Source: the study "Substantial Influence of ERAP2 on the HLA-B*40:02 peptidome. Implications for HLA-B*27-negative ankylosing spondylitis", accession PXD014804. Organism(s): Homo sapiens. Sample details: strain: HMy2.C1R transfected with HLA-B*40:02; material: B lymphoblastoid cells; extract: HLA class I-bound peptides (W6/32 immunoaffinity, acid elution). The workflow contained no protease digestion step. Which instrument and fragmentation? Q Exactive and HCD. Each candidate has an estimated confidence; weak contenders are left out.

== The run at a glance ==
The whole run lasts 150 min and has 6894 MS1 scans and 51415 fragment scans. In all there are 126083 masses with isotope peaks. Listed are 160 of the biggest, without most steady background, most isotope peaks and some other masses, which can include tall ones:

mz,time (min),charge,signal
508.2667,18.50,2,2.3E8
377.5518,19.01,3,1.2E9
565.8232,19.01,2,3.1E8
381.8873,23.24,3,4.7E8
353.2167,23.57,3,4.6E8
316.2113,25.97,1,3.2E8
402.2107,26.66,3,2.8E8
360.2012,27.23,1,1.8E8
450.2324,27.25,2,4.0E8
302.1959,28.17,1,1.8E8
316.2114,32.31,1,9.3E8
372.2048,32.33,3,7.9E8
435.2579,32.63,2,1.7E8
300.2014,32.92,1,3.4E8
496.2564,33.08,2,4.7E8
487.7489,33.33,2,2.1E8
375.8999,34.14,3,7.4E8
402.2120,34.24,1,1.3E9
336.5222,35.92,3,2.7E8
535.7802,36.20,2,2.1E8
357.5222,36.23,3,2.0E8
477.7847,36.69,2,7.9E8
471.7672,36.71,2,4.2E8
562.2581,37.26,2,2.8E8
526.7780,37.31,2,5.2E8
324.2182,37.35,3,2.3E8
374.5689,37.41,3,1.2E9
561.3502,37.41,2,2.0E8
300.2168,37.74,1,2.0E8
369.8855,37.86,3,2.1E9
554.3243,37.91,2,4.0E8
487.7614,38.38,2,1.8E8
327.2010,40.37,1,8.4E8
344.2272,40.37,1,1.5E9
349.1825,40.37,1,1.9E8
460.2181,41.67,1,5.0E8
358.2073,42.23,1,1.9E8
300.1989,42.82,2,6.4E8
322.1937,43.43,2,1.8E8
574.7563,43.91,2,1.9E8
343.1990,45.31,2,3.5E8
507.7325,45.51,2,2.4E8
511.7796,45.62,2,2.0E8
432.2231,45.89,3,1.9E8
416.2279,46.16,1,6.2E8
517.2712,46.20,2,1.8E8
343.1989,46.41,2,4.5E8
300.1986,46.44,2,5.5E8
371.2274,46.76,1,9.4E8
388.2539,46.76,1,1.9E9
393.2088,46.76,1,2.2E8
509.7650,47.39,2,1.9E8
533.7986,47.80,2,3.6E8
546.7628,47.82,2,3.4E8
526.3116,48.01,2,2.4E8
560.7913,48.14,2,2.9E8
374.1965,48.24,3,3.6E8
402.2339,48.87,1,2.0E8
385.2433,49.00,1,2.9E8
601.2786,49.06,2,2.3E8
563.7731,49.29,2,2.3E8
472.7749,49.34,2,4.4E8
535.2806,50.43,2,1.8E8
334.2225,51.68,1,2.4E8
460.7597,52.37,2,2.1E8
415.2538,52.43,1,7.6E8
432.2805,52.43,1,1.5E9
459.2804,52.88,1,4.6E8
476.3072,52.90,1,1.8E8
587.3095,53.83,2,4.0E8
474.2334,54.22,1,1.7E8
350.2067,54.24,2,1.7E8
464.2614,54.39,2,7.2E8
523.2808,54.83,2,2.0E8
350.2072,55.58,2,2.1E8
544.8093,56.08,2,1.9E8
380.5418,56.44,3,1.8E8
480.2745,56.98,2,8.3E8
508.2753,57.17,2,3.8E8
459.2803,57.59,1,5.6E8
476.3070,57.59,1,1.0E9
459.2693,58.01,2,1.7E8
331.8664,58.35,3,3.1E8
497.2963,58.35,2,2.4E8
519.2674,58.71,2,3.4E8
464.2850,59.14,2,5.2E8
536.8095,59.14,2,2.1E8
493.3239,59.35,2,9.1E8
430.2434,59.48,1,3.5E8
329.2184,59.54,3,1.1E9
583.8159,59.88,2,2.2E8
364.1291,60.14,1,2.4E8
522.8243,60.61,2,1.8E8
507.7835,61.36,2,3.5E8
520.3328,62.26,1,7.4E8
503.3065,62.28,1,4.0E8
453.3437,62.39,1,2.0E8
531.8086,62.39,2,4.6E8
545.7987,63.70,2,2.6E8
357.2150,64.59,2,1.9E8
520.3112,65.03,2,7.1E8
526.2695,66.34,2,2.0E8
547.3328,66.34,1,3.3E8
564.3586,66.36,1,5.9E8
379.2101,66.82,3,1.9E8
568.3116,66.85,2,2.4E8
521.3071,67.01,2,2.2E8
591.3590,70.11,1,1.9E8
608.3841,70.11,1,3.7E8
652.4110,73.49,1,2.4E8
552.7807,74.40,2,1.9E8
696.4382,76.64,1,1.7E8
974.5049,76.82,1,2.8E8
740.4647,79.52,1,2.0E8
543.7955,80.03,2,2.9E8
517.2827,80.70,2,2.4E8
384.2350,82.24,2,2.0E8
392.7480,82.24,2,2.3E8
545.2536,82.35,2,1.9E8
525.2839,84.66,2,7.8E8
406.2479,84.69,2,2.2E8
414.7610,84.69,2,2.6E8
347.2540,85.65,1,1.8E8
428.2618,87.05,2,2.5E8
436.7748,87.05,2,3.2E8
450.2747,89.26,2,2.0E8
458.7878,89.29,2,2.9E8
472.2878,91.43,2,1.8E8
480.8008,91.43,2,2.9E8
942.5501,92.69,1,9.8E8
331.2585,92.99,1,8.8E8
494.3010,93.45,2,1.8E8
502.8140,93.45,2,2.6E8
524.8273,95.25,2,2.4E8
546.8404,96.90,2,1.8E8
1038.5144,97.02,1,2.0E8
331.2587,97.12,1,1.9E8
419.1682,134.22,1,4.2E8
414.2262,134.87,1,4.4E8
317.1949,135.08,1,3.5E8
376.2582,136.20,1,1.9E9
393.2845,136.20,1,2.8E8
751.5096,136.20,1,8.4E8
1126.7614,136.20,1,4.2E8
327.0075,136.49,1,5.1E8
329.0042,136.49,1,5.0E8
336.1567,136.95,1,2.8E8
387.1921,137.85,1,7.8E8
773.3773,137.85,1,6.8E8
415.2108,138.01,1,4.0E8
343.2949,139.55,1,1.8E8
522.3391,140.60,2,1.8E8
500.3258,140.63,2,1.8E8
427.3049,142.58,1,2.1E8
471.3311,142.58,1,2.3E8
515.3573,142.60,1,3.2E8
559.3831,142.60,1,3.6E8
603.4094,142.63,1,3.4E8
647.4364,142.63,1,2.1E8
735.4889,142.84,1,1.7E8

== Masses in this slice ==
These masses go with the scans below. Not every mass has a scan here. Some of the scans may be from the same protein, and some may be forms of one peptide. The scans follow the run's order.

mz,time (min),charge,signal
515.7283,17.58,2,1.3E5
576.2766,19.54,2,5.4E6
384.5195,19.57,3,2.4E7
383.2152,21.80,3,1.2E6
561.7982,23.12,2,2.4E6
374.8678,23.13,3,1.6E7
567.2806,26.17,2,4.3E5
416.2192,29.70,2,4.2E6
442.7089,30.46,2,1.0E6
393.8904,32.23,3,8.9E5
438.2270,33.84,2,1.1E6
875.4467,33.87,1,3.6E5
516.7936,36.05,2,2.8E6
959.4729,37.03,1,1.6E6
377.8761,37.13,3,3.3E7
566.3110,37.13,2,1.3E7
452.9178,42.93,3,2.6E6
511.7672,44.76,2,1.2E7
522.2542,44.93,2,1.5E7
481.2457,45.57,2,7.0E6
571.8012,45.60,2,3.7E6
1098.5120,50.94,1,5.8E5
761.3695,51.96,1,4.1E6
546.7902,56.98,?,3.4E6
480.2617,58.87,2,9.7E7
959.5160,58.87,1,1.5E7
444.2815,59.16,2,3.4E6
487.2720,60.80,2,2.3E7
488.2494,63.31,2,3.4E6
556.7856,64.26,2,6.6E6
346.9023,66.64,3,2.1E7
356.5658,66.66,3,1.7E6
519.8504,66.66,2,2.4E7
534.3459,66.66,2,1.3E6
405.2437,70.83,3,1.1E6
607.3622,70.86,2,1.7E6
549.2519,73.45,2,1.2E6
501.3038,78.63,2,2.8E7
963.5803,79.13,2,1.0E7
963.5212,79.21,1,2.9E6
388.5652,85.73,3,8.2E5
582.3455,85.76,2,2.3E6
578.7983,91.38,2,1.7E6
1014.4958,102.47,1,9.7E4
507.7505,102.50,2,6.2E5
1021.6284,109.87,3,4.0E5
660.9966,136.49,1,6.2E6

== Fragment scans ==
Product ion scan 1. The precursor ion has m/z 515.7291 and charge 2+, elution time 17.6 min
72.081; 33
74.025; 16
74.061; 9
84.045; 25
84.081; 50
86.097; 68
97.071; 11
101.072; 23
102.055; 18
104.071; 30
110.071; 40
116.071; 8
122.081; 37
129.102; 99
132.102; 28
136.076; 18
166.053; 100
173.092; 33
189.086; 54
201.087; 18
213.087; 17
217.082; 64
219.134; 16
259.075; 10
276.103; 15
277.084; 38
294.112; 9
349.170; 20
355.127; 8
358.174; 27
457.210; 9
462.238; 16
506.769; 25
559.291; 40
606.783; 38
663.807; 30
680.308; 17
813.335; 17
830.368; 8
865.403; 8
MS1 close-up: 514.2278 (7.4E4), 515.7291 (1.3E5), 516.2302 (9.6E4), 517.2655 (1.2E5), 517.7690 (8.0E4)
Candidates: {"AEKASSYQM(+15.99)": "probable, 90%"}
Explained peaks:
166.053 y1+
84.081 K-NH3 immonium
277.084 y2-NH3+
173.092 a2+
84.045 E-H2O immonium
101.072 Q immonium
136.076 Y immonium
102.055 E immonium
201.087 b2+
813.335 y7-NH3+
276.103 y2-H2O+
294.112 y2+
830.368 y7+
865.403 b8+

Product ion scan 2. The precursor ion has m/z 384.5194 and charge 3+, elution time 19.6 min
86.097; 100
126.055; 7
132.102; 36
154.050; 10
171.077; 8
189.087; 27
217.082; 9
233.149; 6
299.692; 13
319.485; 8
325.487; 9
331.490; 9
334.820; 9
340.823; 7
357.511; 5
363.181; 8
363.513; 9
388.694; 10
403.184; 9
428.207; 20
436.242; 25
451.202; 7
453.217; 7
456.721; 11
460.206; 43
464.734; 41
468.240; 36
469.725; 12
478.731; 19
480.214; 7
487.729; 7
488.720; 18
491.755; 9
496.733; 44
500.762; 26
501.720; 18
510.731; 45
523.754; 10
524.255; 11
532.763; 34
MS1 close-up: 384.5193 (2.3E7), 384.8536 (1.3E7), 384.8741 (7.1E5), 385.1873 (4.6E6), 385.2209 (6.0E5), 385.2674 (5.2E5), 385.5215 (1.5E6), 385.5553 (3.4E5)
Candidates: {"SEREM(+15.99)RNTL": "secure, 99%"}
Explained peaks:
86.097 L/I immonium
510.731 b8++
460.206 b7++
132.102 y1+
468.240 y7++
532.763 y8++
189.087 a2+
500.762 y8-CH4SO++
436.242 y7-CH4SO++
501.720 b8-H2O++
524.255 y8-H2O++ isotope
523.754 y8-H2O++
217.082 b2+
403.184 b6++
451.202 b7-H2O++
233.149 y2+

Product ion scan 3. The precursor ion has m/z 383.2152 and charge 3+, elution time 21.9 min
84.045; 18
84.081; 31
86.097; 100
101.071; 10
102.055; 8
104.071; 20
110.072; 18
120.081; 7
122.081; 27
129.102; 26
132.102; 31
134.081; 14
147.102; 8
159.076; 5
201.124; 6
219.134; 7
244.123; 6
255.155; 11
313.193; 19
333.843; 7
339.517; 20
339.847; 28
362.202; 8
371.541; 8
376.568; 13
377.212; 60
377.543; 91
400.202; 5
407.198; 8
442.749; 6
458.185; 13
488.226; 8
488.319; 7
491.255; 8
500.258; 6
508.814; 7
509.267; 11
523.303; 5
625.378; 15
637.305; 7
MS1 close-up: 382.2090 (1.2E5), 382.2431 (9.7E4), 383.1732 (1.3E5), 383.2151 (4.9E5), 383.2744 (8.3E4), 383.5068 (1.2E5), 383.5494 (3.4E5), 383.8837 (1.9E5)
Candidates: {"QEKHHRISL": "secure, 98%"}
Explained peaks:
86.097 L/I immonium
377.543 parent-NH3+++
377.212 parent-H2O+++
84.081 K-NH3 immonium
132.102 y1+
313.193 y5++
84.045 E-H2O immonium
110.072 H immonium
625.378 y5+
101.071 a1+
102.055 E immonium
488.319 y4+
219.134 y2+
500.258 b8-NH3++
201.124 y2-H2O+
400.202 b6-NH3++

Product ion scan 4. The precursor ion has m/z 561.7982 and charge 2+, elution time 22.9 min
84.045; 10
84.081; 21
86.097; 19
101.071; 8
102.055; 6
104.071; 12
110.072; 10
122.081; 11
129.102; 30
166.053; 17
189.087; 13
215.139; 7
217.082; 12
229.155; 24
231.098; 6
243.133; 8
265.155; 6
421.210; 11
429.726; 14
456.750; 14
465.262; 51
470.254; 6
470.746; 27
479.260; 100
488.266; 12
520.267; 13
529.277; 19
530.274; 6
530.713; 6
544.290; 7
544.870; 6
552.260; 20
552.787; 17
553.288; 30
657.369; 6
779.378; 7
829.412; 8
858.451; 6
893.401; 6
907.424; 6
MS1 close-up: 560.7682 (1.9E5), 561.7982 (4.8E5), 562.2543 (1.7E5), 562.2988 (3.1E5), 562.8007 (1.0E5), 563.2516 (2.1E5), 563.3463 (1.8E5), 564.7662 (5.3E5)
Candidates: {"KERDKSNVF": "secure, 99%"}
Explained peaks:
479.260 b8++
553.288 parent-NH3++
470.746 b8-NH3++
84.081 K-NH3 immonium
529.277 b4+
429.726 b7++
421.210 b7-NH3++
84.045 E-H2O immonium
657.369 b5+
858.451 b7+
102.055 E immonium
265.155 y2+
470.254 b8-H2O++

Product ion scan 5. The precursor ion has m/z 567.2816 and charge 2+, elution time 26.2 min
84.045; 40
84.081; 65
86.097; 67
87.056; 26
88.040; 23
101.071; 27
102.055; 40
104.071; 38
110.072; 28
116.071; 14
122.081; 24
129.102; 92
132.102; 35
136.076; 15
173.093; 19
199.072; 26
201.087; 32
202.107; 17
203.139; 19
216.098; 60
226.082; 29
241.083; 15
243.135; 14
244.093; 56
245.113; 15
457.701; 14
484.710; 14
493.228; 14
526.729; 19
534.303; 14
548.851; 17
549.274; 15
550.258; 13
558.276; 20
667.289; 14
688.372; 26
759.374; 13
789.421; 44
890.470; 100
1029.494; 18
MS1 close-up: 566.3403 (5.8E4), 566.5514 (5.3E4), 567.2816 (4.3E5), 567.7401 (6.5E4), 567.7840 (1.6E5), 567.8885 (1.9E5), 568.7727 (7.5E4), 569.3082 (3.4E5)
Candidates: {"NETTTRNNAL": "secure, 99%"}
Explained peaks:
890.470 y8+
86.097 L/I immonium
216.098 a2+
244.093 b2+
789.421 y7+
84.045 E-H2O immonium
102.055 E immonium
132.102 y1+
226.082 b2-H2O+
688.372 y6+
87.056 a1+
558.276 parent-H2O++
203.139 y2+
457.701 b8-NH3++

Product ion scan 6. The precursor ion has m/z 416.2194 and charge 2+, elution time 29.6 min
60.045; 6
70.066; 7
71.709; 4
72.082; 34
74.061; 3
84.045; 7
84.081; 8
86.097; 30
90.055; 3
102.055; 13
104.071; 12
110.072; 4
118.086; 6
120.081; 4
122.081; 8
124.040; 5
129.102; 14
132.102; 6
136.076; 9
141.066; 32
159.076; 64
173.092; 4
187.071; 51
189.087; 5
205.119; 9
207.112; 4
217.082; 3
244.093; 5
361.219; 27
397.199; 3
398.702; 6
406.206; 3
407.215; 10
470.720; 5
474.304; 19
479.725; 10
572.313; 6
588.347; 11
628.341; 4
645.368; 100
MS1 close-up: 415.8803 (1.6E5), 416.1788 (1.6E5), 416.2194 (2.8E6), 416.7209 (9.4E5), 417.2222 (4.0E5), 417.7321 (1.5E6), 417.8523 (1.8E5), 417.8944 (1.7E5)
Candidates: {"GEGNIRSV": "secure, 99%"}
Explained peaks:
645.368 y6+
159.076 a2+
187.071 b2+
72.082 V immonium
86.097 L/I immonium
361.219 y3+
474.304 y4+
102.055 E immonium
588.347 y5+
407.215 parent-H2O++
205.119 y2+
84.045 E-H2O immonium
118.086 y1+
60.045 S immonium
244.093 b3+
628.341 y6-NH3+

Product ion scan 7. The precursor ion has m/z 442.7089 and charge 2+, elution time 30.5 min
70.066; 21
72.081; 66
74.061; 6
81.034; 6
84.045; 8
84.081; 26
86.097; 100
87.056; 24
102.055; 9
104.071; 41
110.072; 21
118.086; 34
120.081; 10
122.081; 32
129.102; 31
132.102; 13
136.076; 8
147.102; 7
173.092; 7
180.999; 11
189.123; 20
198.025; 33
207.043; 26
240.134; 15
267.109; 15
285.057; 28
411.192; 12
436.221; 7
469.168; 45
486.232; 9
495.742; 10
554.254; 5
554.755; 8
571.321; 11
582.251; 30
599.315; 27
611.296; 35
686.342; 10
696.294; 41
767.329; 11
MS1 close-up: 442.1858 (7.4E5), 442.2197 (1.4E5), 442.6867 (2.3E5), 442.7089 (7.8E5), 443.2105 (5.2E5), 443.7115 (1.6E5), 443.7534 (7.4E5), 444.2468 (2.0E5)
Candidates: {"HESDINAV": "secure, 99%"}
Explained peaks:
86.097 L/I immonium
72.081 V immonium
469.168 b4+
696.294 b6+
118.086 y1+
582.251 b5+
87.056 N immonium
110.072 H immonium
189.123 y2+
267.109 b2+
767.329 b7+
102.055 E immonium
84.045 E-H2O immonium
554.254 a5+

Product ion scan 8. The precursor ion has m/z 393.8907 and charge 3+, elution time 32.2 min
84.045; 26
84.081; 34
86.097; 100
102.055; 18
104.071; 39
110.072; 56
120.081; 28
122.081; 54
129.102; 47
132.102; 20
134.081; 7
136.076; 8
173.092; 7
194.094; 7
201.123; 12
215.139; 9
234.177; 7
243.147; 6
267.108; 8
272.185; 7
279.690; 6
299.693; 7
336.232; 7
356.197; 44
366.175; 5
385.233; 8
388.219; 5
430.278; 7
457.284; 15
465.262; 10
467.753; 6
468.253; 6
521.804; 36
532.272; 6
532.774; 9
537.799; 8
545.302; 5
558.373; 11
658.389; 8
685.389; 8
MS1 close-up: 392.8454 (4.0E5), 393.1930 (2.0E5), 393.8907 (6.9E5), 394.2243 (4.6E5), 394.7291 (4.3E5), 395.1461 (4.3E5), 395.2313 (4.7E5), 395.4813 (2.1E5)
Candidates: {"HEVLERQRL": "probable, 95%"}
Explained peaks:
86.097 L/I immonium
110.072 H immonium
521.804 y8++
84.045 E-H2O immonium
132.102 y1+
102.055 E immonium
457.284 y7++
267.108 b2+
366.175 b3+
388.219 parent-NH3+++

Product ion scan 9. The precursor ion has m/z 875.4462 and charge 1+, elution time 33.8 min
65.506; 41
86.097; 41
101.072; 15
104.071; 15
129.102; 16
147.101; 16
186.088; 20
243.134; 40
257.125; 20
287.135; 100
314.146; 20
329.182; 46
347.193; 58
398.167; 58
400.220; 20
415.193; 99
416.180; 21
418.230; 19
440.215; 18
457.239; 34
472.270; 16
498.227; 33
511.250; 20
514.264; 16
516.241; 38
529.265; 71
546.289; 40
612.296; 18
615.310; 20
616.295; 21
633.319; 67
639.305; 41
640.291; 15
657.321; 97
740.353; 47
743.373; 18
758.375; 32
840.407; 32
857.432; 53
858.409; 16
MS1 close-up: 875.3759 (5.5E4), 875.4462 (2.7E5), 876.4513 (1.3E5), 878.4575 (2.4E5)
Candidates: {"IETGQQTV": "secure, 98%"}
Explained peaks:
287.135 TGQ internal
415.193 TGQQ internal
657.321 b6+
529.265 b5+
633.319 y6+
347.193 y3+
857.432 parent-H2O+
740.353 b7-H2O+
329.182 y3-H2O+
639.305 b6-H2O+
86.097 L/I immonium
243.134 b2+
457.239 y4-H2O+
758.375 b7+
416.180 ETGQ internal
616.295 y6-NH3+
257.125 QQ internal
511.250 b5-H2O+
615.310 y6-H2O+
186.088 GQ internal
314.146 GQQ internal
514.264 y5-H2O+
101.072 Q immonium
640.291 b6-NH3+

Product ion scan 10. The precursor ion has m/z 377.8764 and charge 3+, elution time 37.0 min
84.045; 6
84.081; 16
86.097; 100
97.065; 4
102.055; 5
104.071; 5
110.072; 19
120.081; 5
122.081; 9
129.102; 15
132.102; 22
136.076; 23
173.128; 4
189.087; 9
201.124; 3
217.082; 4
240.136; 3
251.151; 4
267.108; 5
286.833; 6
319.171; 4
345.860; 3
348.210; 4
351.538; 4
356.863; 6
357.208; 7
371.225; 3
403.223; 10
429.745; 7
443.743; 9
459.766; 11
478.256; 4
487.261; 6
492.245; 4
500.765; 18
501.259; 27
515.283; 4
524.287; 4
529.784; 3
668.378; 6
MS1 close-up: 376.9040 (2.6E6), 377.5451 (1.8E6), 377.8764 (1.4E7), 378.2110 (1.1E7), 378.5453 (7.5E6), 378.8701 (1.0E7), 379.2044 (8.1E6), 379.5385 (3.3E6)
Candidates: {"HEKKSIYNL": "probable, 85%", "something else": "outside chance, 15%"}
Explained peaks:
86.097 L/I immonium
136.076 Y immonium
132.102 y1+
110.072 H immonium
500.765 b8++
84.081 K-NH3 immonium
443.743 b7++
84.045 E-H2O immonium
267.108 b2+
102.055 E immonium
492.245 b8-NH3++
173.128 SI-CO internal
201.124 SI internal

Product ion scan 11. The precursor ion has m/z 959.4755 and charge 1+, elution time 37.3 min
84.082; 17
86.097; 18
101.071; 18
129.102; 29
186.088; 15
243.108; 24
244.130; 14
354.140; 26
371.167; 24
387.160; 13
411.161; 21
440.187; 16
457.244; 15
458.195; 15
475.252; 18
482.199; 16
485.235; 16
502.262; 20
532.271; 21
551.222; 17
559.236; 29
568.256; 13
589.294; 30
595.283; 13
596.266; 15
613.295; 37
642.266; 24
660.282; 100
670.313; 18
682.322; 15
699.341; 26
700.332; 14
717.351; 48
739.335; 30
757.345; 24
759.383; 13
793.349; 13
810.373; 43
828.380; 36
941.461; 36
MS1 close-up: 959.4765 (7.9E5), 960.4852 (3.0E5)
Candidates: {"IEQGGQGSAL": "secure, 99%"}
Explained peaks:
717.351 y8+
810.373 b9-H2O+
613.295 b6+
828.380 b9+
941.461 parent-H2O+
589.294 y7+
739.335 b8-H2O+
699.341 y8-H2O+
243.108 QGG internal
757.345 b8+
371.167 QGGQ internal
532.271 y6+
475.252 y5+
86.097 L/I immonium
101.071 Q immonium
670.313 b7+
485.235 b5+
186.088 QG internal
596.266 b6-NH3+
457.244 y5-H2O+
595.283 b6-H2O+

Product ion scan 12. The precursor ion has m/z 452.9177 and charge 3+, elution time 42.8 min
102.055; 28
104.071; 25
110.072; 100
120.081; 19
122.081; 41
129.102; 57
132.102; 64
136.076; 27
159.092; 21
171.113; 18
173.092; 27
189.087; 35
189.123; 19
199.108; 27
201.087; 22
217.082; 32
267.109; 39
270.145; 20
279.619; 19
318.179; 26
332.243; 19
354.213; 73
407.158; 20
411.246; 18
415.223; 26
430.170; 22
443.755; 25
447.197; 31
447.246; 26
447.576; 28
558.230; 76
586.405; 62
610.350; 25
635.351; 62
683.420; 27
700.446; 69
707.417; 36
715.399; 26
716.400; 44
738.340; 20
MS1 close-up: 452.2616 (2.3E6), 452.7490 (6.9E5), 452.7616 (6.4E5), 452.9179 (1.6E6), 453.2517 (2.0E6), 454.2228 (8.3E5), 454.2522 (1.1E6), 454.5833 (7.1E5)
Candidates: {"HEYQVNGKRIL": "secure, 99%"}
Explained peaks:
110.072 H immonium
558.230 b4+
700.446 y6+
132.102 y1+
586.405 y5+
267.109 b2+
102.055 E immonium
447.576 parent-NH3+++ isotope
136.076 Y immonium
683.420 y6-NH3+
447.246 parent-NH3+++
430.170 b3+
279.619 b4++

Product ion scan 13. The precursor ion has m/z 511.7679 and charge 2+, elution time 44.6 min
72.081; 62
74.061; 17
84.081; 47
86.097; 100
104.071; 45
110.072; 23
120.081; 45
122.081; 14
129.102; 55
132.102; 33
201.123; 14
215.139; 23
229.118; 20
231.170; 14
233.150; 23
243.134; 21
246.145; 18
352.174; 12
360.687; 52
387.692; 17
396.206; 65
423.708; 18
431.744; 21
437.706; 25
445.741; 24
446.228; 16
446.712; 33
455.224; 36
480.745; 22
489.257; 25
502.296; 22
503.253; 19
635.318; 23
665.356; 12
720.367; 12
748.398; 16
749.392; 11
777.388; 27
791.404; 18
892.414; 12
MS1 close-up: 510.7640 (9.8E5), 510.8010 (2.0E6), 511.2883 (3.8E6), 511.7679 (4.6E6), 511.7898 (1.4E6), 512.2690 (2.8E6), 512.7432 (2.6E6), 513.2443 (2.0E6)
Candidates: {"REKESFNL": "favoured, 70%", "something else": "outside chance, 30%"}
Explained peaks:
86.097 L/I immonium
360.687 y6-NH3++
84.081 K-NH3 immonium
120.081 F immonium
132.102 y1+
777.388 b6+
437.706 b7-NH3++
229.118 y2-NH3+
503.253 parent-NH3++
246.145 y2+
446.228 b7++
720.367 y6-NH3+
749.392 a6+

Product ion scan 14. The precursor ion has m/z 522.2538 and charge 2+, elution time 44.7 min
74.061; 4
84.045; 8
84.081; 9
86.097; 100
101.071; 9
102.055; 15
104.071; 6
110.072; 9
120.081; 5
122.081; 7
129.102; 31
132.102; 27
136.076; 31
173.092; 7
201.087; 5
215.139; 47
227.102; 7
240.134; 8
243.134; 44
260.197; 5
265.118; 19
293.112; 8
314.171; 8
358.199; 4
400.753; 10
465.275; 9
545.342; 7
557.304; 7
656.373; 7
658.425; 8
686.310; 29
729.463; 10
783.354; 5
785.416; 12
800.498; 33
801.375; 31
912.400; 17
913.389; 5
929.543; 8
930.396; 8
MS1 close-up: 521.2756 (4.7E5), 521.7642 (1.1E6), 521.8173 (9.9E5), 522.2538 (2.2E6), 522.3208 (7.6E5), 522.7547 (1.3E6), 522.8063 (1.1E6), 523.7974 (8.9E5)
Candidates: {"LEDEGRPDL": "uncertain, 55%", "something else": "uncertain, 45%"}
Explained peaks:
86.097 L/I immonium
215.139 a2+
243.134 b2+
801.375 y7+
132.102 y1+
912.400 b8+
102.055 E immonium
84.045 E-H2O immonium
557.304 y5+
913.389 y8-NH3+

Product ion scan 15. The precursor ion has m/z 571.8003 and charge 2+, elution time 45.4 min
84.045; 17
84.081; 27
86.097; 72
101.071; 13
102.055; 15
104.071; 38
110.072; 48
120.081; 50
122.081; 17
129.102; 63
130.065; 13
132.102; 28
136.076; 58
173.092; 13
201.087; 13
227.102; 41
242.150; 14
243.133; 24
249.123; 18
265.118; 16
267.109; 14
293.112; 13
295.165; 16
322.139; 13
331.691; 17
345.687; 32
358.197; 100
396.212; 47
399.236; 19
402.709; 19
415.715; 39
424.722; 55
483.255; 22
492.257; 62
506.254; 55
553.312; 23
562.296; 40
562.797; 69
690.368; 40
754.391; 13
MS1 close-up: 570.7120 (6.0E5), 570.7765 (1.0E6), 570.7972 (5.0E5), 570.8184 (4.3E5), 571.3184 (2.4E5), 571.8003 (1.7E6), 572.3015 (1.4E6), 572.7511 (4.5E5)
Candidates: {"RELPGHTGYL": "secure, 99%"}
Explained peaks:
86.097 L/I immonium
562.797 parent-H2O++
136.076 Y immonium
424.722 b8++
506.254 b9++
110.072 H immonium
396.212 b7++
690.368 b6+
415.715 b8-H2O++
345.687 b6++
132.102 y1+
243.133 EL internal
553.312 b5+
399.236 b3+
84.045 E-H2O immonium
295.165 y2+
102.055 E immonium
322.139 TGY internal

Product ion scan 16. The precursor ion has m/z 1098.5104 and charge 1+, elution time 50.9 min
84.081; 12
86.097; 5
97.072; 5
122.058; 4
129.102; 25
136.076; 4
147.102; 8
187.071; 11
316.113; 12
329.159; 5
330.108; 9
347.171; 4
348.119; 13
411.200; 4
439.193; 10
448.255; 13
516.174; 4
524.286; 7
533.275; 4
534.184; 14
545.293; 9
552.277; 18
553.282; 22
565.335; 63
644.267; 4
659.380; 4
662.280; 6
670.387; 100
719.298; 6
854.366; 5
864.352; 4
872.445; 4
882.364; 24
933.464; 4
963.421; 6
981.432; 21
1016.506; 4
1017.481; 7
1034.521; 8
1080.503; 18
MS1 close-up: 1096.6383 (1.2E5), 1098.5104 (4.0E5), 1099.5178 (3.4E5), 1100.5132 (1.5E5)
Candidates: {"QEKFSLAEM(+15.99)": "favoured, 65%", "MDTGEALKFS": "outside chance, 10%", "something else": "outside chance, 25%"}
More than one sequence is compatible with the scan.
Explained peaks, assuming the first:
1080.503 parent-H2O+
84.081 K-NH3 immonium
1034.521 parent-CH4SO+
86.097 L/I immonium
533.275 b4+
933.464 b8+

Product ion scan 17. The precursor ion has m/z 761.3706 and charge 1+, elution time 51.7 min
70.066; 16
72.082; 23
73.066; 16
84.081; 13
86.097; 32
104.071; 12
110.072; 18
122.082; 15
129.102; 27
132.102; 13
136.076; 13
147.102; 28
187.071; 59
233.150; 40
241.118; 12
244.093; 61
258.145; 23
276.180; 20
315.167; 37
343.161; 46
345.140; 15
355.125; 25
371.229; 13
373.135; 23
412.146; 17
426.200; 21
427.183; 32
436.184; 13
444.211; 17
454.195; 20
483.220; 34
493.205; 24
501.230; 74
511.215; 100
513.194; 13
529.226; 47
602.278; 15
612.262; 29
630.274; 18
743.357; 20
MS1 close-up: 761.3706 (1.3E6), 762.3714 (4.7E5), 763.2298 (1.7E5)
Candidates: {"GEGEGVTL": "probable, 95%", "DQEGVTI": "outside chance, 5%"}
More than one sequence is compatible with the scan.
Explained peaks, assuming the first:
511.215 b6-H2O+
501.230 a6+
244.093 b3+
187.071 b2+
529.226 b6+
343.161 GEGV internal
233.150 y2+
86.097 L/I immonium
612.262 b7-H2O+
355.125 b4-H2O+
72.082 V immonium
373.135 b4+
258.145 GVT internal
743.357 parent-H2O+
630.274 b7+
412.146 b5-H2O+
345.140 a4+
602.278 a7+
132.102 y1+
371.229 y4-H2O+

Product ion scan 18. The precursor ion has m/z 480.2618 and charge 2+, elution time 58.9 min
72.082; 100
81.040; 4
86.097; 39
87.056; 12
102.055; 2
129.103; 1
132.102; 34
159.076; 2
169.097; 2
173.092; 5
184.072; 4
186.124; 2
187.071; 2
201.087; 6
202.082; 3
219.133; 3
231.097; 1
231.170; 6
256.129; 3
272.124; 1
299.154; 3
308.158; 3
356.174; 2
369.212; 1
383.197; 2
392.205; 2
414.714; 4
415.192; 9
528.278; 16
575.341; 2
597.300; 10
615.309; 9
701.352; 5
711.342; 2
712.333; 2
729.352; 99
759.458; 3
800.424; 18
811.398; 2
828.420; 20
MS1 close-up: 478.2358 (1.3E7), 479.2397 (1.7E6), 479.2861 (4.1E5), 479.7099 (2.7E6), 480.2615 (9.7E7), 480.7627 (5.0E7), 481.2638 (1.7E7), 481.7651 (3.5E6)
Candidates: {"REELSNVL": "secure, 98%"}
Explained peaks:
72.082 V immonium
729.352 b6+
86.097 L/I immonium
132.102 y1+
828.420 b7+
800.424 a7+
528.278 b4+
87.056 N immonium
597.300 b5-H2O+
615.309 b5+
415.192 b3+
231.170 y2+
701.352 a6+
414.714 b7++
184.072 SN-H2O internal
256.129 b4-NH3++
202.082 SN internal
299.154 b5-H2O++
308.158 b5++
356.174 b6-H2O++
711.342 b6-H2O+
102.055 E immonium
811.398 b7-NH3+

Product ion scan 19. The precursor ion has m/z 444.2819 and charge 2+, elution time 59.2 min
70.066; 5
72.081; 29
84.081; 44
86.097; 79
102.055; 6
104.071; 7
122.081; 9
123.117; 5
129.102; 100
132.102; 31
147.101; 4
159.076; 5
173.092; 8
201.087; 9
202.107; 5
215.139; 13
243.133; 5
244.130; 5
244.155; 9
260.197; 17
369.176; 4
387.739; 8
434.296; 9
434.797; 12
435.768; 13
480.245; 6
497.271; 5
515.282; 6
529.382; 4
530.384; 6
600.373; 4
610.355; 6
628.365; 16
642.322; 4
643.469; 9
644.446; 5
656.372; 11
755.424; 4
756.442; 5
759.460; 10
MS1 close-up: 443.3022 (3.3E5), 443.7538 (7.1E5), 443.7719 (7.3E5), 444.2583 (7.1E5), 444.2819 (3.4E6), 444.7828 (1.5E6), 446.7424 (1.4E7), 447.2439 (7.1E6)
Candidates: {"KDALSIKL": "favoured, 70%", "KDVTALKI": "outside chance, 20%", "KDSLAIKL": "outside chance, 10%"}
More than one sequence is compatible with the scan.
Explained peaks, assuming the first:
86.097 L/I immonium
84.081 K-NH3 immonium
132.102 y1+
260.197 y2+
628.365 b6+
435.768 parent-NH3++
759.460 y7+
610.355 b6-H2O+
515.282 b5+
497.271 b5-H2O+
244.130 b2+
600.373 a6+

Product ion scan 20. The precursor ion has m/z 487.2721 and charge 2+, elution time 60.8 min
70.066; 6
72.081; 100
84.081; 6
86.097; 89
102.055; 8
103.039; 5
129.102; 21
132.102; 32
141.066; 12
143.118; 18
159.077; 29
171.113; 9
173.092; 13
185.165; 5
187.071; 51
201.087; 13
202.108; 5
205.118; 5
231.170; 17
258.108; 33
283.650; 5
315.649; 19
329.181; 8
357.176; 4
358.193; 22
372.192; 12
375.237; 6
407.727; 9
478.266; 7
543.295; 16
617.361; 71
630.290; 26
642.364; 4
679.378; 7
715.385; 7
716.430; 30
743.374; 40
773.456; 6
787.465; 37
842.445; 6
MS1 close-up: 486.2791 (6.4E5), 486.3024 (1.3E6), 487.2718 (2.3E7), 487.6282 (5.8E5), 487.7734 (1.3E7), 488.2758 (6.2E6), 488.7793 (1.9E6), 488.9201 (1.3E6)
Candidates: {"GEAVELRSL": "probable, 90%"}
Explained peaks:
72.081 V immonium
86.097 L/I immonium
617.361 y5+
187.071 b2+
787.465 y7+
258.108 b3+
132.102 y1+
716.430 y6+
159.077 a2+
143.118 AV-CO internal
171.113 AV internal
102.055 E immonium
478.266 parent-H2O++
375.237 y3+
357.176 b4+
Probably mixed in: AEKGPM(+15.99)IVL (2+, m/z 487.27): b2+ 201.087, y2+ 231.170, b3+ 329.181, b6+ 630.290, b7+ 743.374, y7+ 773.456, b8+ 842.445

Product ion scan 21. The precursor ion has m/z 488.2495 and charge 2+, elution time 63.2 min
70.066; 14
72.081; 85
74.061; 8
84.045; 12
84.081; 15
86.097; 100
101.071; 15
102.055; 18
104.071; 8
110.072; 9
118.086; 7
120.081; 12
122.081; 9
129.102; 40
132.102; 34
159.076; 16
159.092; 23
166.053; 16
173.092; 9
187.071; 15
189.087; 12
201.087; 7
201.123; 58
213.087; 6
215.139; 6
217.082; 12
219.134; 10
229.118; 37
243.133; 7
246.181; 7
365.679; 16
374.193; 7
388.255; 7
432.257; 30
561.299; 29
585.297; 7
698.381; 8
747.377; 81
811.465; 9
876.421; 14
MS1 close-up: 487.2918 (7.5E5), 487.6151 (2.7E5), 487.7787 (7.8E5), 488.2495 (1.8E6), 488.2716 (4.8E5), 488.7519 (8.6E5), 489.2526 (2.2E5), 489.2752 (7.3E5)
Candidates: {"VEWEGRSL": "secure, 99%"}
Explained peaks:
86.097 L/I immonium
72.081 V immonium
747.377 y6+
201.123 a2+
229.118 b2+
132.102 y1+
432.257 y4+
561.299 y5+
159.092 W immonium
102.055 E immonium
365.679 y6-NH3++
159.076 EG-CO internal
187.071 EG internal
876.421 y7+
84.045 E-H2O immonium
219.134 y2+
374.193 y6++

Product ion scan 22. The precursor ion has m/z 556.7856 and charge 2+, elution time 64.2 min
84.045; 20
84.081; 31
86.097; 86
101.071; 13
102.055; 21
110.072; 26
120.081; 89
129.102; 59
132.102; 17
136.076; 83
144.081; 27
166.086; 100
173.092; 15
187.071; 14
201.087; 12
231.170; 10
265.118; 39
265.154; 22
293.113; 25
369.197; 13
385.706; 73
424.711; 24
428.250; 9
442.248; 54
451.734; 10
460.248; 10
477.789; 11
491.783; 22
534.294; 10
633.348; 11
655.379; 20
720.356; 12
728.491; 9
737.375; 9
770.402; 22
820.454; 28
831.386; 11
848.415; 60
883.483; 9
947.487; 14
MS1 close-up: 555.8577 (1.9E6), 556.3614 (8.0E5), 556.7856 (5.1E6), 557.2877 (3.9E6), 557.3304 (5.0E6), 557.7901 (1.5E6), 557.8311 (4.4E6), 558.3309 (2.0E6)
Candidates: {"YEKLGEQVF": "secure, 99%"}
Explained peaks:
166.086 y1+
120.081 F immonium
86.097 L/I immonium
136.076 Y immonium
848.415 b7+
265.118 a2+
84.081 K-NH3 immonium
820.454 y7+
293.113 b2+
424.711 b7++
265.154 y2+
102.055 E immonium
84.045 E-H2O immonium
187.071 GE internal
947.487 b8+
101.071 Q immonium
720.356 b6+
831.386 b7-NH3+
534.294 b4+
428.250 EKLG internal

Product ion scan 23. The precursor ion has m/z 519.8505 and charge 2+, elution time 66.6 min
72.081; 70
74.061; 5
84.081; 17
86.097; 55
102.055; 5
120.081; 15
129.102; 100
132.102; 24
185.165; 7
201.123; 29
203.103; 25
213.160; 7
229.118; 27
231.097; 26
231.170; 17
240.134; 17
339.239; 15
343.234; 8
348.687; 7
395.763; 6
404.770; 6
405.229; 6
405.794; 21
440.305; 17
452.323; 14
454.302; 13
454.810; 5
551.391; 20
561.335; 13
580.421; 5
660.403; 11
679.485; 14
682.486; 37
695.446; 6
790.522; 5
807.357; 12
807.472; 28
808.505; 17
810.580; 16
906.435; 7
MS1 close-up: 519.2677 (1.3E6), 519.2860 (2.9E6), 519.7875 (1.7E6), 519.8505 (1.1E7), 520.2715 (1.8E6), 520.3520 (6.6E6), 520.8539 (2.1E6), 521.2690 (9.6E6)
Candidates: {"VEKPLKLVL": "secure, 99%"}
Explained peaks:
72.081 V immonium
86.097 L/I immonium
682.486 y6+
201.123 a2+
229.118 b2+
132.102 y1+
405.794 y7++
551.391 PLKLV internal
84.081 K-NH3 immonium
231.170 y2+
810.580 y7+
339.239 KPL internal
452.323 PLKL internal
454.302 b8++
213.160 y2-H2O+
395.763 b7-H2O++
695.446 b6+
404.770 b7++
790.522 b7-H2O+
102.055 E immonium

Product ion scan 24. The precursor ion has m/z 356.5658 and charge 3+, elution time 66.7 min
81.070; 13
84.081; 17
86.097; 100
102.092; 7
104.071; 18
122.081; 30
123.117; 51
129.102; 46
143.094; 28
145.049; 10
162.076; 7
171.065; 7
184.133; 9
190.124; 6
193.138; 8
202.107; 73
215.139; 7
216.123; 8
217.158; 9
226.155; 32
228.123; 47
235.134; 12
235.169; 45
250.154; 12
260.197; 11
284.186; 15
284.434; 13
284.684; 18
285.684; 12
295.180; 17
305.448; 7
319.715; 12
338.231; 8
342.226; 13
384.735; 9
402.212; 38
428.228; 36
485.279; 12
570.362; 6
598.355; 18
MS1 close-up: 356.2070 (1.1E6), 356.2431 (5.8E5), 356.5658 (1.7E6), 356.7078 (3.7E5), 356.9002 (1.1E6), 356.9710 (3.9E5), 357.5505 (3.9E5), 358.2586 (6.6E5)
Candidates: {"LEKNLIPKL": "probable, 90%"}
Explained peaks:
86.097 L/I immonium
598.355 b5+
84.081 K-NH3 immonium
485.279 b4+
260.197 y2+
215.139 a2+
570.362 a5+

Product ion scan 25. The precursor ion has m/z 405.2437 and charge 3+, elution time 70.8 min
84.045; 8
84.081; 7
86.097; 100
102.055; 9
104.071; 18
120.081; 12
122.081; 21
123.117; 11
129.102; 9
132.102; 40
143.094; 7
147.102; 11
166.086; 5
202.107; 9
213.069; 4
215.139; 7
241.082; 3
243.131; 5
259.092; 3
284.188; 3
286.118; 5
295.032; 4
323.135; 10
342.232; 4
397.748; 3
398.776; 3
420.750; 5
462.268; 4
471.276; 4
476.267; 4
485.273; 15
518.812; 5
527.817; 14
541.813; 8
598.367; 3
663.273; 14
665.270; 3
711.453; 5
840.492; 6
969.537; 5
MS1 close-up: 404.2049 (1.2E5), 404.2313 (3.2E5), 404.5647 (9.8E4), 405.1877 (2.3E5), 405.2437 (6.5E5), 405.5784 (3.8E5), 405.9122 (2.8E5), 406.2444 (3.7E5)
Candidates: {"LERKAIEELL": "secure, 99%"}
Explained peaks:
86.097 L/I immonium
132.102 y1+
485.273 b8++
102.055 E immonium
84.045 E-H2O immonium
541.813 b9++
215.139 a2+
84.081 K-NH3 immonium
840.492 b7+
711.453 b6+
969.537 b8+
243.131 b2+
420.750 b7++
476.267 b8-H2O++
259.092 EE internal
598.367 b5+
241.082 EE-H2O internal

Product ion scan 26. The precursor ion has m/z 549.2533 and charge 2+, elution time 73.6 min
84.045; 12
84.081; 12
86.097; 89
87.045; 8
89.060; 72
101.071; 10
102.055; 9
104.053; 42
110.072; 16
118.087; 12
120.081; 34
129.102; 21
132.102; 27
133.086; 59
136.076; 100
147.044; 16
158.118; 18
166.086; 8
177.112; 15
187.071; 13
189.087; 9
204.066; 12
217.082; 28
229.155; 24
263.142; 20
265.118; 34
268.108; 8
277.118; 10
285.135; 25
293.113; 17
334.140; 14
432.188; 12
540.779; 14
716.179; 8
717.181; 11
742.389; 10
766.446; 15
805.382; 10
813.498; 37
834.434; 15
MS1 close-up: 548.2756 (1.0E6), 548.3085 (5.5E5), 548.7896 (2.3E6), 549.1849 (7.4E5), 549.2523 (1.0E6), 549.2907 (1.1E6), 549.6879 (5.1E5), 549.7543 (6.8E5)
Candidates: {"YEM(+15.99)ILHEF": "probable, 90%"}
Explained peaks:
136.076 Y immonium
86.097 L/I immonium
104.053 M immonium
265.118 a2+
120.081 F immonium
293.113 b2+
110.072 H immonium
432.188 y3+
84.045 E-H2O immonium
805.382 y6+
277.118 y2-H2O+
102.055 E immonium
166.086 y1+

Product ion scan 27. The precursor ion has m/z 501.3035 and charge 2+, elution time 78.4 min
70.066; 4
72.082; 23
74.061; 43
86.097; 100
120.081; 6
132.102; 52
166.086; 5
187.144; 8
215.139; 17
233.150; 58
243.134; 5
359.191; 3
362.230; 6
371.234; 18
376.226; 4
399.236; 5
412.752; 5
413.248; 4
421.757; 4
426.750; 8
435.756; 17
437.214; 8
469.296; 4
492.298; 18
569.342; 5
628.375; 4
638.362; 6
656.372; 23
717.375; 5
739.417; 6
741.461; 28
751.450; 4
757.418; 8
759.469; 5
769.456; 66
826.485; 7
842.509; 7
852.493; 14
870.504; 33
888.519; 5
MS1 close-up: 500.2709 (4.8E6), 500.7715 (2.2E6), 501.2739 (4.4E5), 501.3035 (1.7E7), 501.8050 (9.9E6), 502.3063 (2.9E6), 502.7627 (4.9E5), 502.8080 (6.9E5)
Candidates: {"LERLGSLTL": "secure, 99%"}
Explained peaks:
86.097 L/I immonium
769.456 b7+
233.150 y2+
132.102 y1+
74.061 T immonium
870.504 b8+
741.461 y7-H2O+
656.372 b6+
492.298 parent-H2O++
215.139 a2+
435.756 b8++
852.493 b8-H2O+
426.750 b8-H2O++
842.509 a8+
638.362 b6-H2O+
888.519 y8+
759.469 y7+
569.342 b5+
399.236 b3+
243.134 b2+
751.450 b7-H2O+
628.375 a6+
376.226 b7-H2O++
359.191 GSLT internal

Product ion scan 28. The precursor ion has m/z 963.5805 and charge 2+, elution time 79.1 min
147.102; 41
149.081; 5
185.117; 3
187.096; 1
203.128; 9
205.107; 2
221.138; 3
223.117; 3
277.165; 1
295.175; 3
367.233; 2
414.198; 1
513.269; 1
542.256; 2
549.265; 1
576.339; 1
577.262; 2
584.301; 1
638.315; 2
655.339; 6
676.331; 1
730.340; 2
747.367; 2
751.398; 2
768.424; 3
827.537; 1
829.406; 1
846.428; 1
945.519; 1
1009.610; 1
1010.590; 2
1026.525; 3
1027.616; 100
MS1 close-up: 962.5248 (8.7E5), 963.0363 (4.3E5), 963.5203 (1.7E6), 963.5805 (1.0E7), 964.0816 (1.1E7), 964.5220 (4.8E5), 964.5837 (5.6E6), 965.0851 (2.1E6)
Candidates: unknown

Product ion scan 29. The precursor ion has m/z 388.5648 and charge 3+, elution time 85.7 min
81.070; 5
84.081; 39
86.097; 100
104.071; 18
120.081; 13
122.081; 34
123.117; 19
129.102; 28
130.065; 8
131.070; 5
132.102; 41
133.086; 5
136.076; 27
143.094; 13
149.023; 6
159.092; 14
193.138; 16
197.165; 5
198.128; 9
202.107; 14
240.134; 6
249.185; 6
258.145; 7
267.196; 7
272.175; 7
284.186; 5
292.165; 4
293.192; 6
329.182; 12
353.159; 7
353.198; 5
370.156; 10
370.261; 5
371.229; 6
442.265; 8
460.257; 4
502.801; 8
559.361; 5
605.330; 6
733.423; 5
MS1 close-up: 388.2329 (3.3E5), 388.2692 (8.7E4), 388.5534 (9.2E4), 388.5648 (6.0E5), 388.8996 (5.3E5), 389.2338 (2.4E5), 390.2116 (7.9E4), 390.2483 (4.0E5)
Candidates: {"KEALYKWLL": "secure, 99%"}
Explained peaks:
86.097 L/I immonium
132.102 y1+
84.081 K-NH3 immonium
136.076 Y immonium
159.092 W immonium
329.182 b3+
442.265 b4+
258.145 b2+
605.330 b5+
240.134 b2-H2O+
559.361 y4+
733.423 b6+
353.198 y5-NH3++
460.257 b7++
292.165 YK internal

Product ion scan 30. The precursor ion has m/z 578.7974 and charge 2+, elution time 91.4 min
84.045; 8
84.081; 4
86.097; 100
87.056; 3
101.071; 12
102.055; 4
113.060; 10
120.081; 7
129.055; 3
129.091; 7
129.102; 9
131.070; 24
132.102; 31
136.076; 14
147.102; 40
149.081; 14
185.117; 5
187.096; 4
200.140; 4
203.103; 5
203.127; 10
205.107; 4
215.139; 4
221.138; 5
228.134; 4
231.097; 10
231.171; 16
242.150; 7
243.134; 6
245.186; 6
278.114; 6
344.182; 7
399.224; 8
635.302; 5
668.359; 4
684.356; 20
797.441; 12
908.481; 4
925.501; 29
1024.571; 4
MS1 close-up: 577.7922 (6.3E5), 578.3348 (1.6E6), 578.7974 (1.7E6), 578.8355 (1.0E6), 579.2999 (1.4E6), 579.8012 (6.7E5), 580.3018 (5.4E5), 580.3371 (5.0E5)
Candidates: {"TELYQYNIL": "secure, 99%"}
Explained peaks:
86.097 L/I immonium
132.102 y1+
136.076 Y immonium
101.071 Q immonium
231.097 b2+
84.045 E-H2O immonium
344.182 b3+
245.186 y2+
635.302 b5+
203.103 a2+
102.055 E immonium
87.056 N immonium
Probably mixed in: KEPESILQVL (2+, m/z 578.34): y2+ 231.171, b6+ 684.356, b7+ 797.441, b8+ 925.501, b9+ 1024.571

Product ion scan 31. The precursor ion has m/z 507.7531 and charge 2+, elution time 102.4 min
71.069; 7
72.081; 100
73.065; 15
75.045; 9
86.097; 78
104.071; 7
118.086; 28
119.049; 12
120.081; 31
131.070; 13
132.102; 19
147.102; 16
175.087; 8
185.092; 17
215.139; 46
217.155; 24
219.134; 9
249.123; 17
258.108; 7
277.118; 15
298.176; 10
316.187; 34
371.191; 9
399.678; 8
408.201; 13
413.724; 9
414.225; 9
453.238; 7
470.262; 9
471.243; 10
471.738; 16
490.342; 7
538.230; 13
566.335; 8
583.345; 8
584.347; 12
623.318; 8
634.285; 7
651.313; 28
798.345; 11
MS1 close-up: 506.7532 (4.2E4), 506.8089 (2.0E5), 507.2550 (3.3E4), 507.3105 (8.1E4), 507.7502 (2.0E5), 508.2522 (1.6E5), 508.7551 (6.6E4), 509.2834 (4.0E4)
Candidates: {"FEFNIM(+15.99)VV": "secure, 99%"}
Explained peaks:
72.081 V immonium
86.097 L/I immonium
120.081 F immonium
651.313 b5+
118.086 y1+
217.155 y2+
249.123 a2+
277.118 b2+
538.230 b4+
798.345 b6+
623.318 a5+
634.285 b5-NH3+

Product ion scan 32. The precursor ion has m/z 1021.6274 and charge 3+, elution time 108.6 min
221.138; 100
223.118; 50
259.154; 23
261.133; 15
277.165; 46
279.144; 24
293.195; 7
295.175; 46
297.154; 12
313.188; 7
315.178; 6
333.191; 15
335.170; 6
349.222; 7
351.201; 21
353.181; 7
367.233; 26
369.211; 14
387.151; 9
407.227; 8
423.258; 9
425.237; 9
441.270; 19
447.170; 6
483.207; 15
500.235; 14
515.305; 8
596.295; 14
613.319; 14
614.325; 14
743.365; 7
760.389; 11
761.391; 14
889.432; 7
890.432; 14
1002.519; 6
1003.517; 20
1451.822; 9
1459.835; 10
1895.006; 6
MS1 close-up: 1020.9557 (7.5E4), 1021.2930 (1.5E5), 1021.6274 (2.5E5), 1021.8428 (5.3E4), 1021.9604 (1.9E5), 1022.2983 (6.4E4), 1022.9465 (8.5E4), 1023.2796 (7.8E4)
Candidates: none found

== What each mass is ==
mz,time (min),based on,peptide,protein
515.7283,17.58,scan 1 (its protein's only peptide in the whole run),AEKASSYQM(+15.99),TUT4 (rests on one peptide)
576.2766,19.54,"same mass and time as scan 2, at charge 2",SEREM(+15.99)RNTL,SMC4
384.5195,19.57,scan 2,SEREM(+15.99)RNTL,SMC4
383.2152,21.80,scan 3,QEKHHRISL,RNF40
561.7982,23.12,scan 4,KERDKSNVF,NOP14
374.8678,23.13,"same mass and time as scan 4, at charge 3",KERDKSNVF,NOP14
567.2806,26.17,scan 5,NETTTRNNAL,SMC4
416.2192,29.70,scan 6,GEGNIRSV,VPS41
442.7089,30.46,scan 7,HESDINAV,GNB2
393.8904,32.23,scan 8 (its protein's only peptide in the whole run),HEVLERQRL,EVC (rests on one peptide)
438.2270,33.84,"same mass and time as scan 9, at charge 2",IETGQQTV,GNB2
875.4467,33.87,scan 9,IETGQQTV,GNB2
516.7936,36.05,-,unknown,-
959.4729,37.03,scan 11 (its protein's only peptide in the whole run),IEQGGQGSAL,MBD2 (rests on one peptide)
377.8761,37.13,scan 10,HEKKSIYNL,NOP14
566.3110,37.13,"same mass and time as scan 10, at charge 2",HEKKSIYNL,NOP14
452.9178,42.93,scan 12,HEYQVNGKRIL,SEPTIN9
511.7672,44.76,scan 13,REKESFNL (uncertain),"RNF40, if the peptide is right"
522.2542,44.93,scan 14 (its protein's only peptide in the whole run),LEDEGRPDL (uncertain),"PIP5K1C, if the peptide is right (rests on one peptide)"
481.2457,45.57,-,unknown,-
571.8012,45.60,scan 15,RELPGHTGYL,GNB2 (or a close relative)
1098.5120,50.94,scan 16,QEKFSLAEM(+15.99) (uncertain),"CDC27, if the peptide is right"
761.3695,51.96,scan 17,GEGEGVTL,SLC7A5 (or a close relative)
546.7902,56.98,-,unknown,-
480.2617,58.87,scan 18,REELSNVL,RPL36
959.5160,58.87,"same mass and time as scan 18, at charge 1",REELSNVL,RPL36
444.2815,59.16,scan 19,KDALSIKL (uncertain),"SMC4, if the peptide is right"
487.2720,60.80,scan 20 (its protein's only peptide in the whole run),GEAVELRSL,PRXL2B (rests on one peptide)
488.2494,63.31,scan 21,VEWEGRSL,ELP5
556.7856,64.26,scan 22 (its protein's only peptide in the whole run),YEKLGEQVF,SLC38A1 (rests on one peptide)
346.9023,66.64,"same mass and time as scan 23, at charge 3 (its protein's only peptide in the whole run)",VEKPLKLVL,BRD7 (rests on one peptide)
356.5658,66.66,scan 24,LEKNLIPKL,HERC4
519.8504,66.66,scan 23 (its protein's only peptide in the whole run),VEKPLKLVL,BRD7 (rests on one peptide)
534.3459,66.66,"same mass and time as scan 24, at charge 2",LEKNLIPKL,HERC4
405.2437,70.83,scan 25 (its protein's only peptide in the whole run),LERKAIEELL,POLR1D (rests on one peptide)
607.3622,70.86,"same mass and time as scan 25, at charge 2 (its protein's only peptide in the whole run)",LERKAIEELL,POLR1D (rests on one peptide)
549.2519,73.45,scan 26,YEM(+15.99)ILHEF,VPS41
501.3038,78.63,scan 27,LERLGSLTL,NCOA4
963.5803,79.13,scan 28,unknown,-
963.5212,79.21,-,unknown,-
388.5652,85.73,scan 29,KEALYKWLL,NCOA4
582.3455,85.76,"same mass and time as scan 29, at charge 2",KEALYKWLL,NCOA4
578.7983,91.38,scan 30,TELYQYNIL,SKIC3
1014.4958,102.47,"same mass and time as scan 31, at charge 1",FEFNIM(+15.99)VV,SEPTIN9 (or a close relative)
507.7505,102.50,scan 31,FEFNIM(+15.99)VV,SEPTIN9 (or a close relative)
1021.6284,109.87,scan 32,unknown,-
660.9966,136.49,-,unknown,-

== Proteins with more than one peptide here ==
- Scans 2 and 5: 2 peptides of Structural maintenance of chromosomes protein 4 (SMC4, Q9NTJ3). These scans cover residues 440-449 and 810-818 of its 1288 residues. Scan 19 may belong here too.
- Scans 4 and 10: 2 peptides of Nucleolar protein 14 (NOP14, P78316). These scans cover residues 75-83 and 113-121 of its 857 residues.
- Scans 6 and 26: 2 peptides of Vacuolar protein sorting-associated protein 41 homolog (VPS41, P49754). These scans cover residues 170-177 and 461-468 of its 854 residues.
- Scans 7, 9 and 15: 3 peptides of Guanine nucleotide-binding protein G(I)/G(S)/G(T) subunit beta-2 (GNB2, P62879). These scans cover residues 137-146, 171-178 and 225-232 of its 340 residues. 1 of the peptides could also come from a close relative.
- Scans 12 and 31: 2 peptides of Septin-9 (SEPTIN9, Q9UHD8). These scans cover residues 297-304 and 504-514 of its 586 residues. 1 of the peptides could also come from a close relative.
- Scans 27 and 29: 2 peptides of Nuclear receptor coactivator 4 (NCOA4, Q13772). These scans cover residues 122-130 and 424-432 of its 614 residues.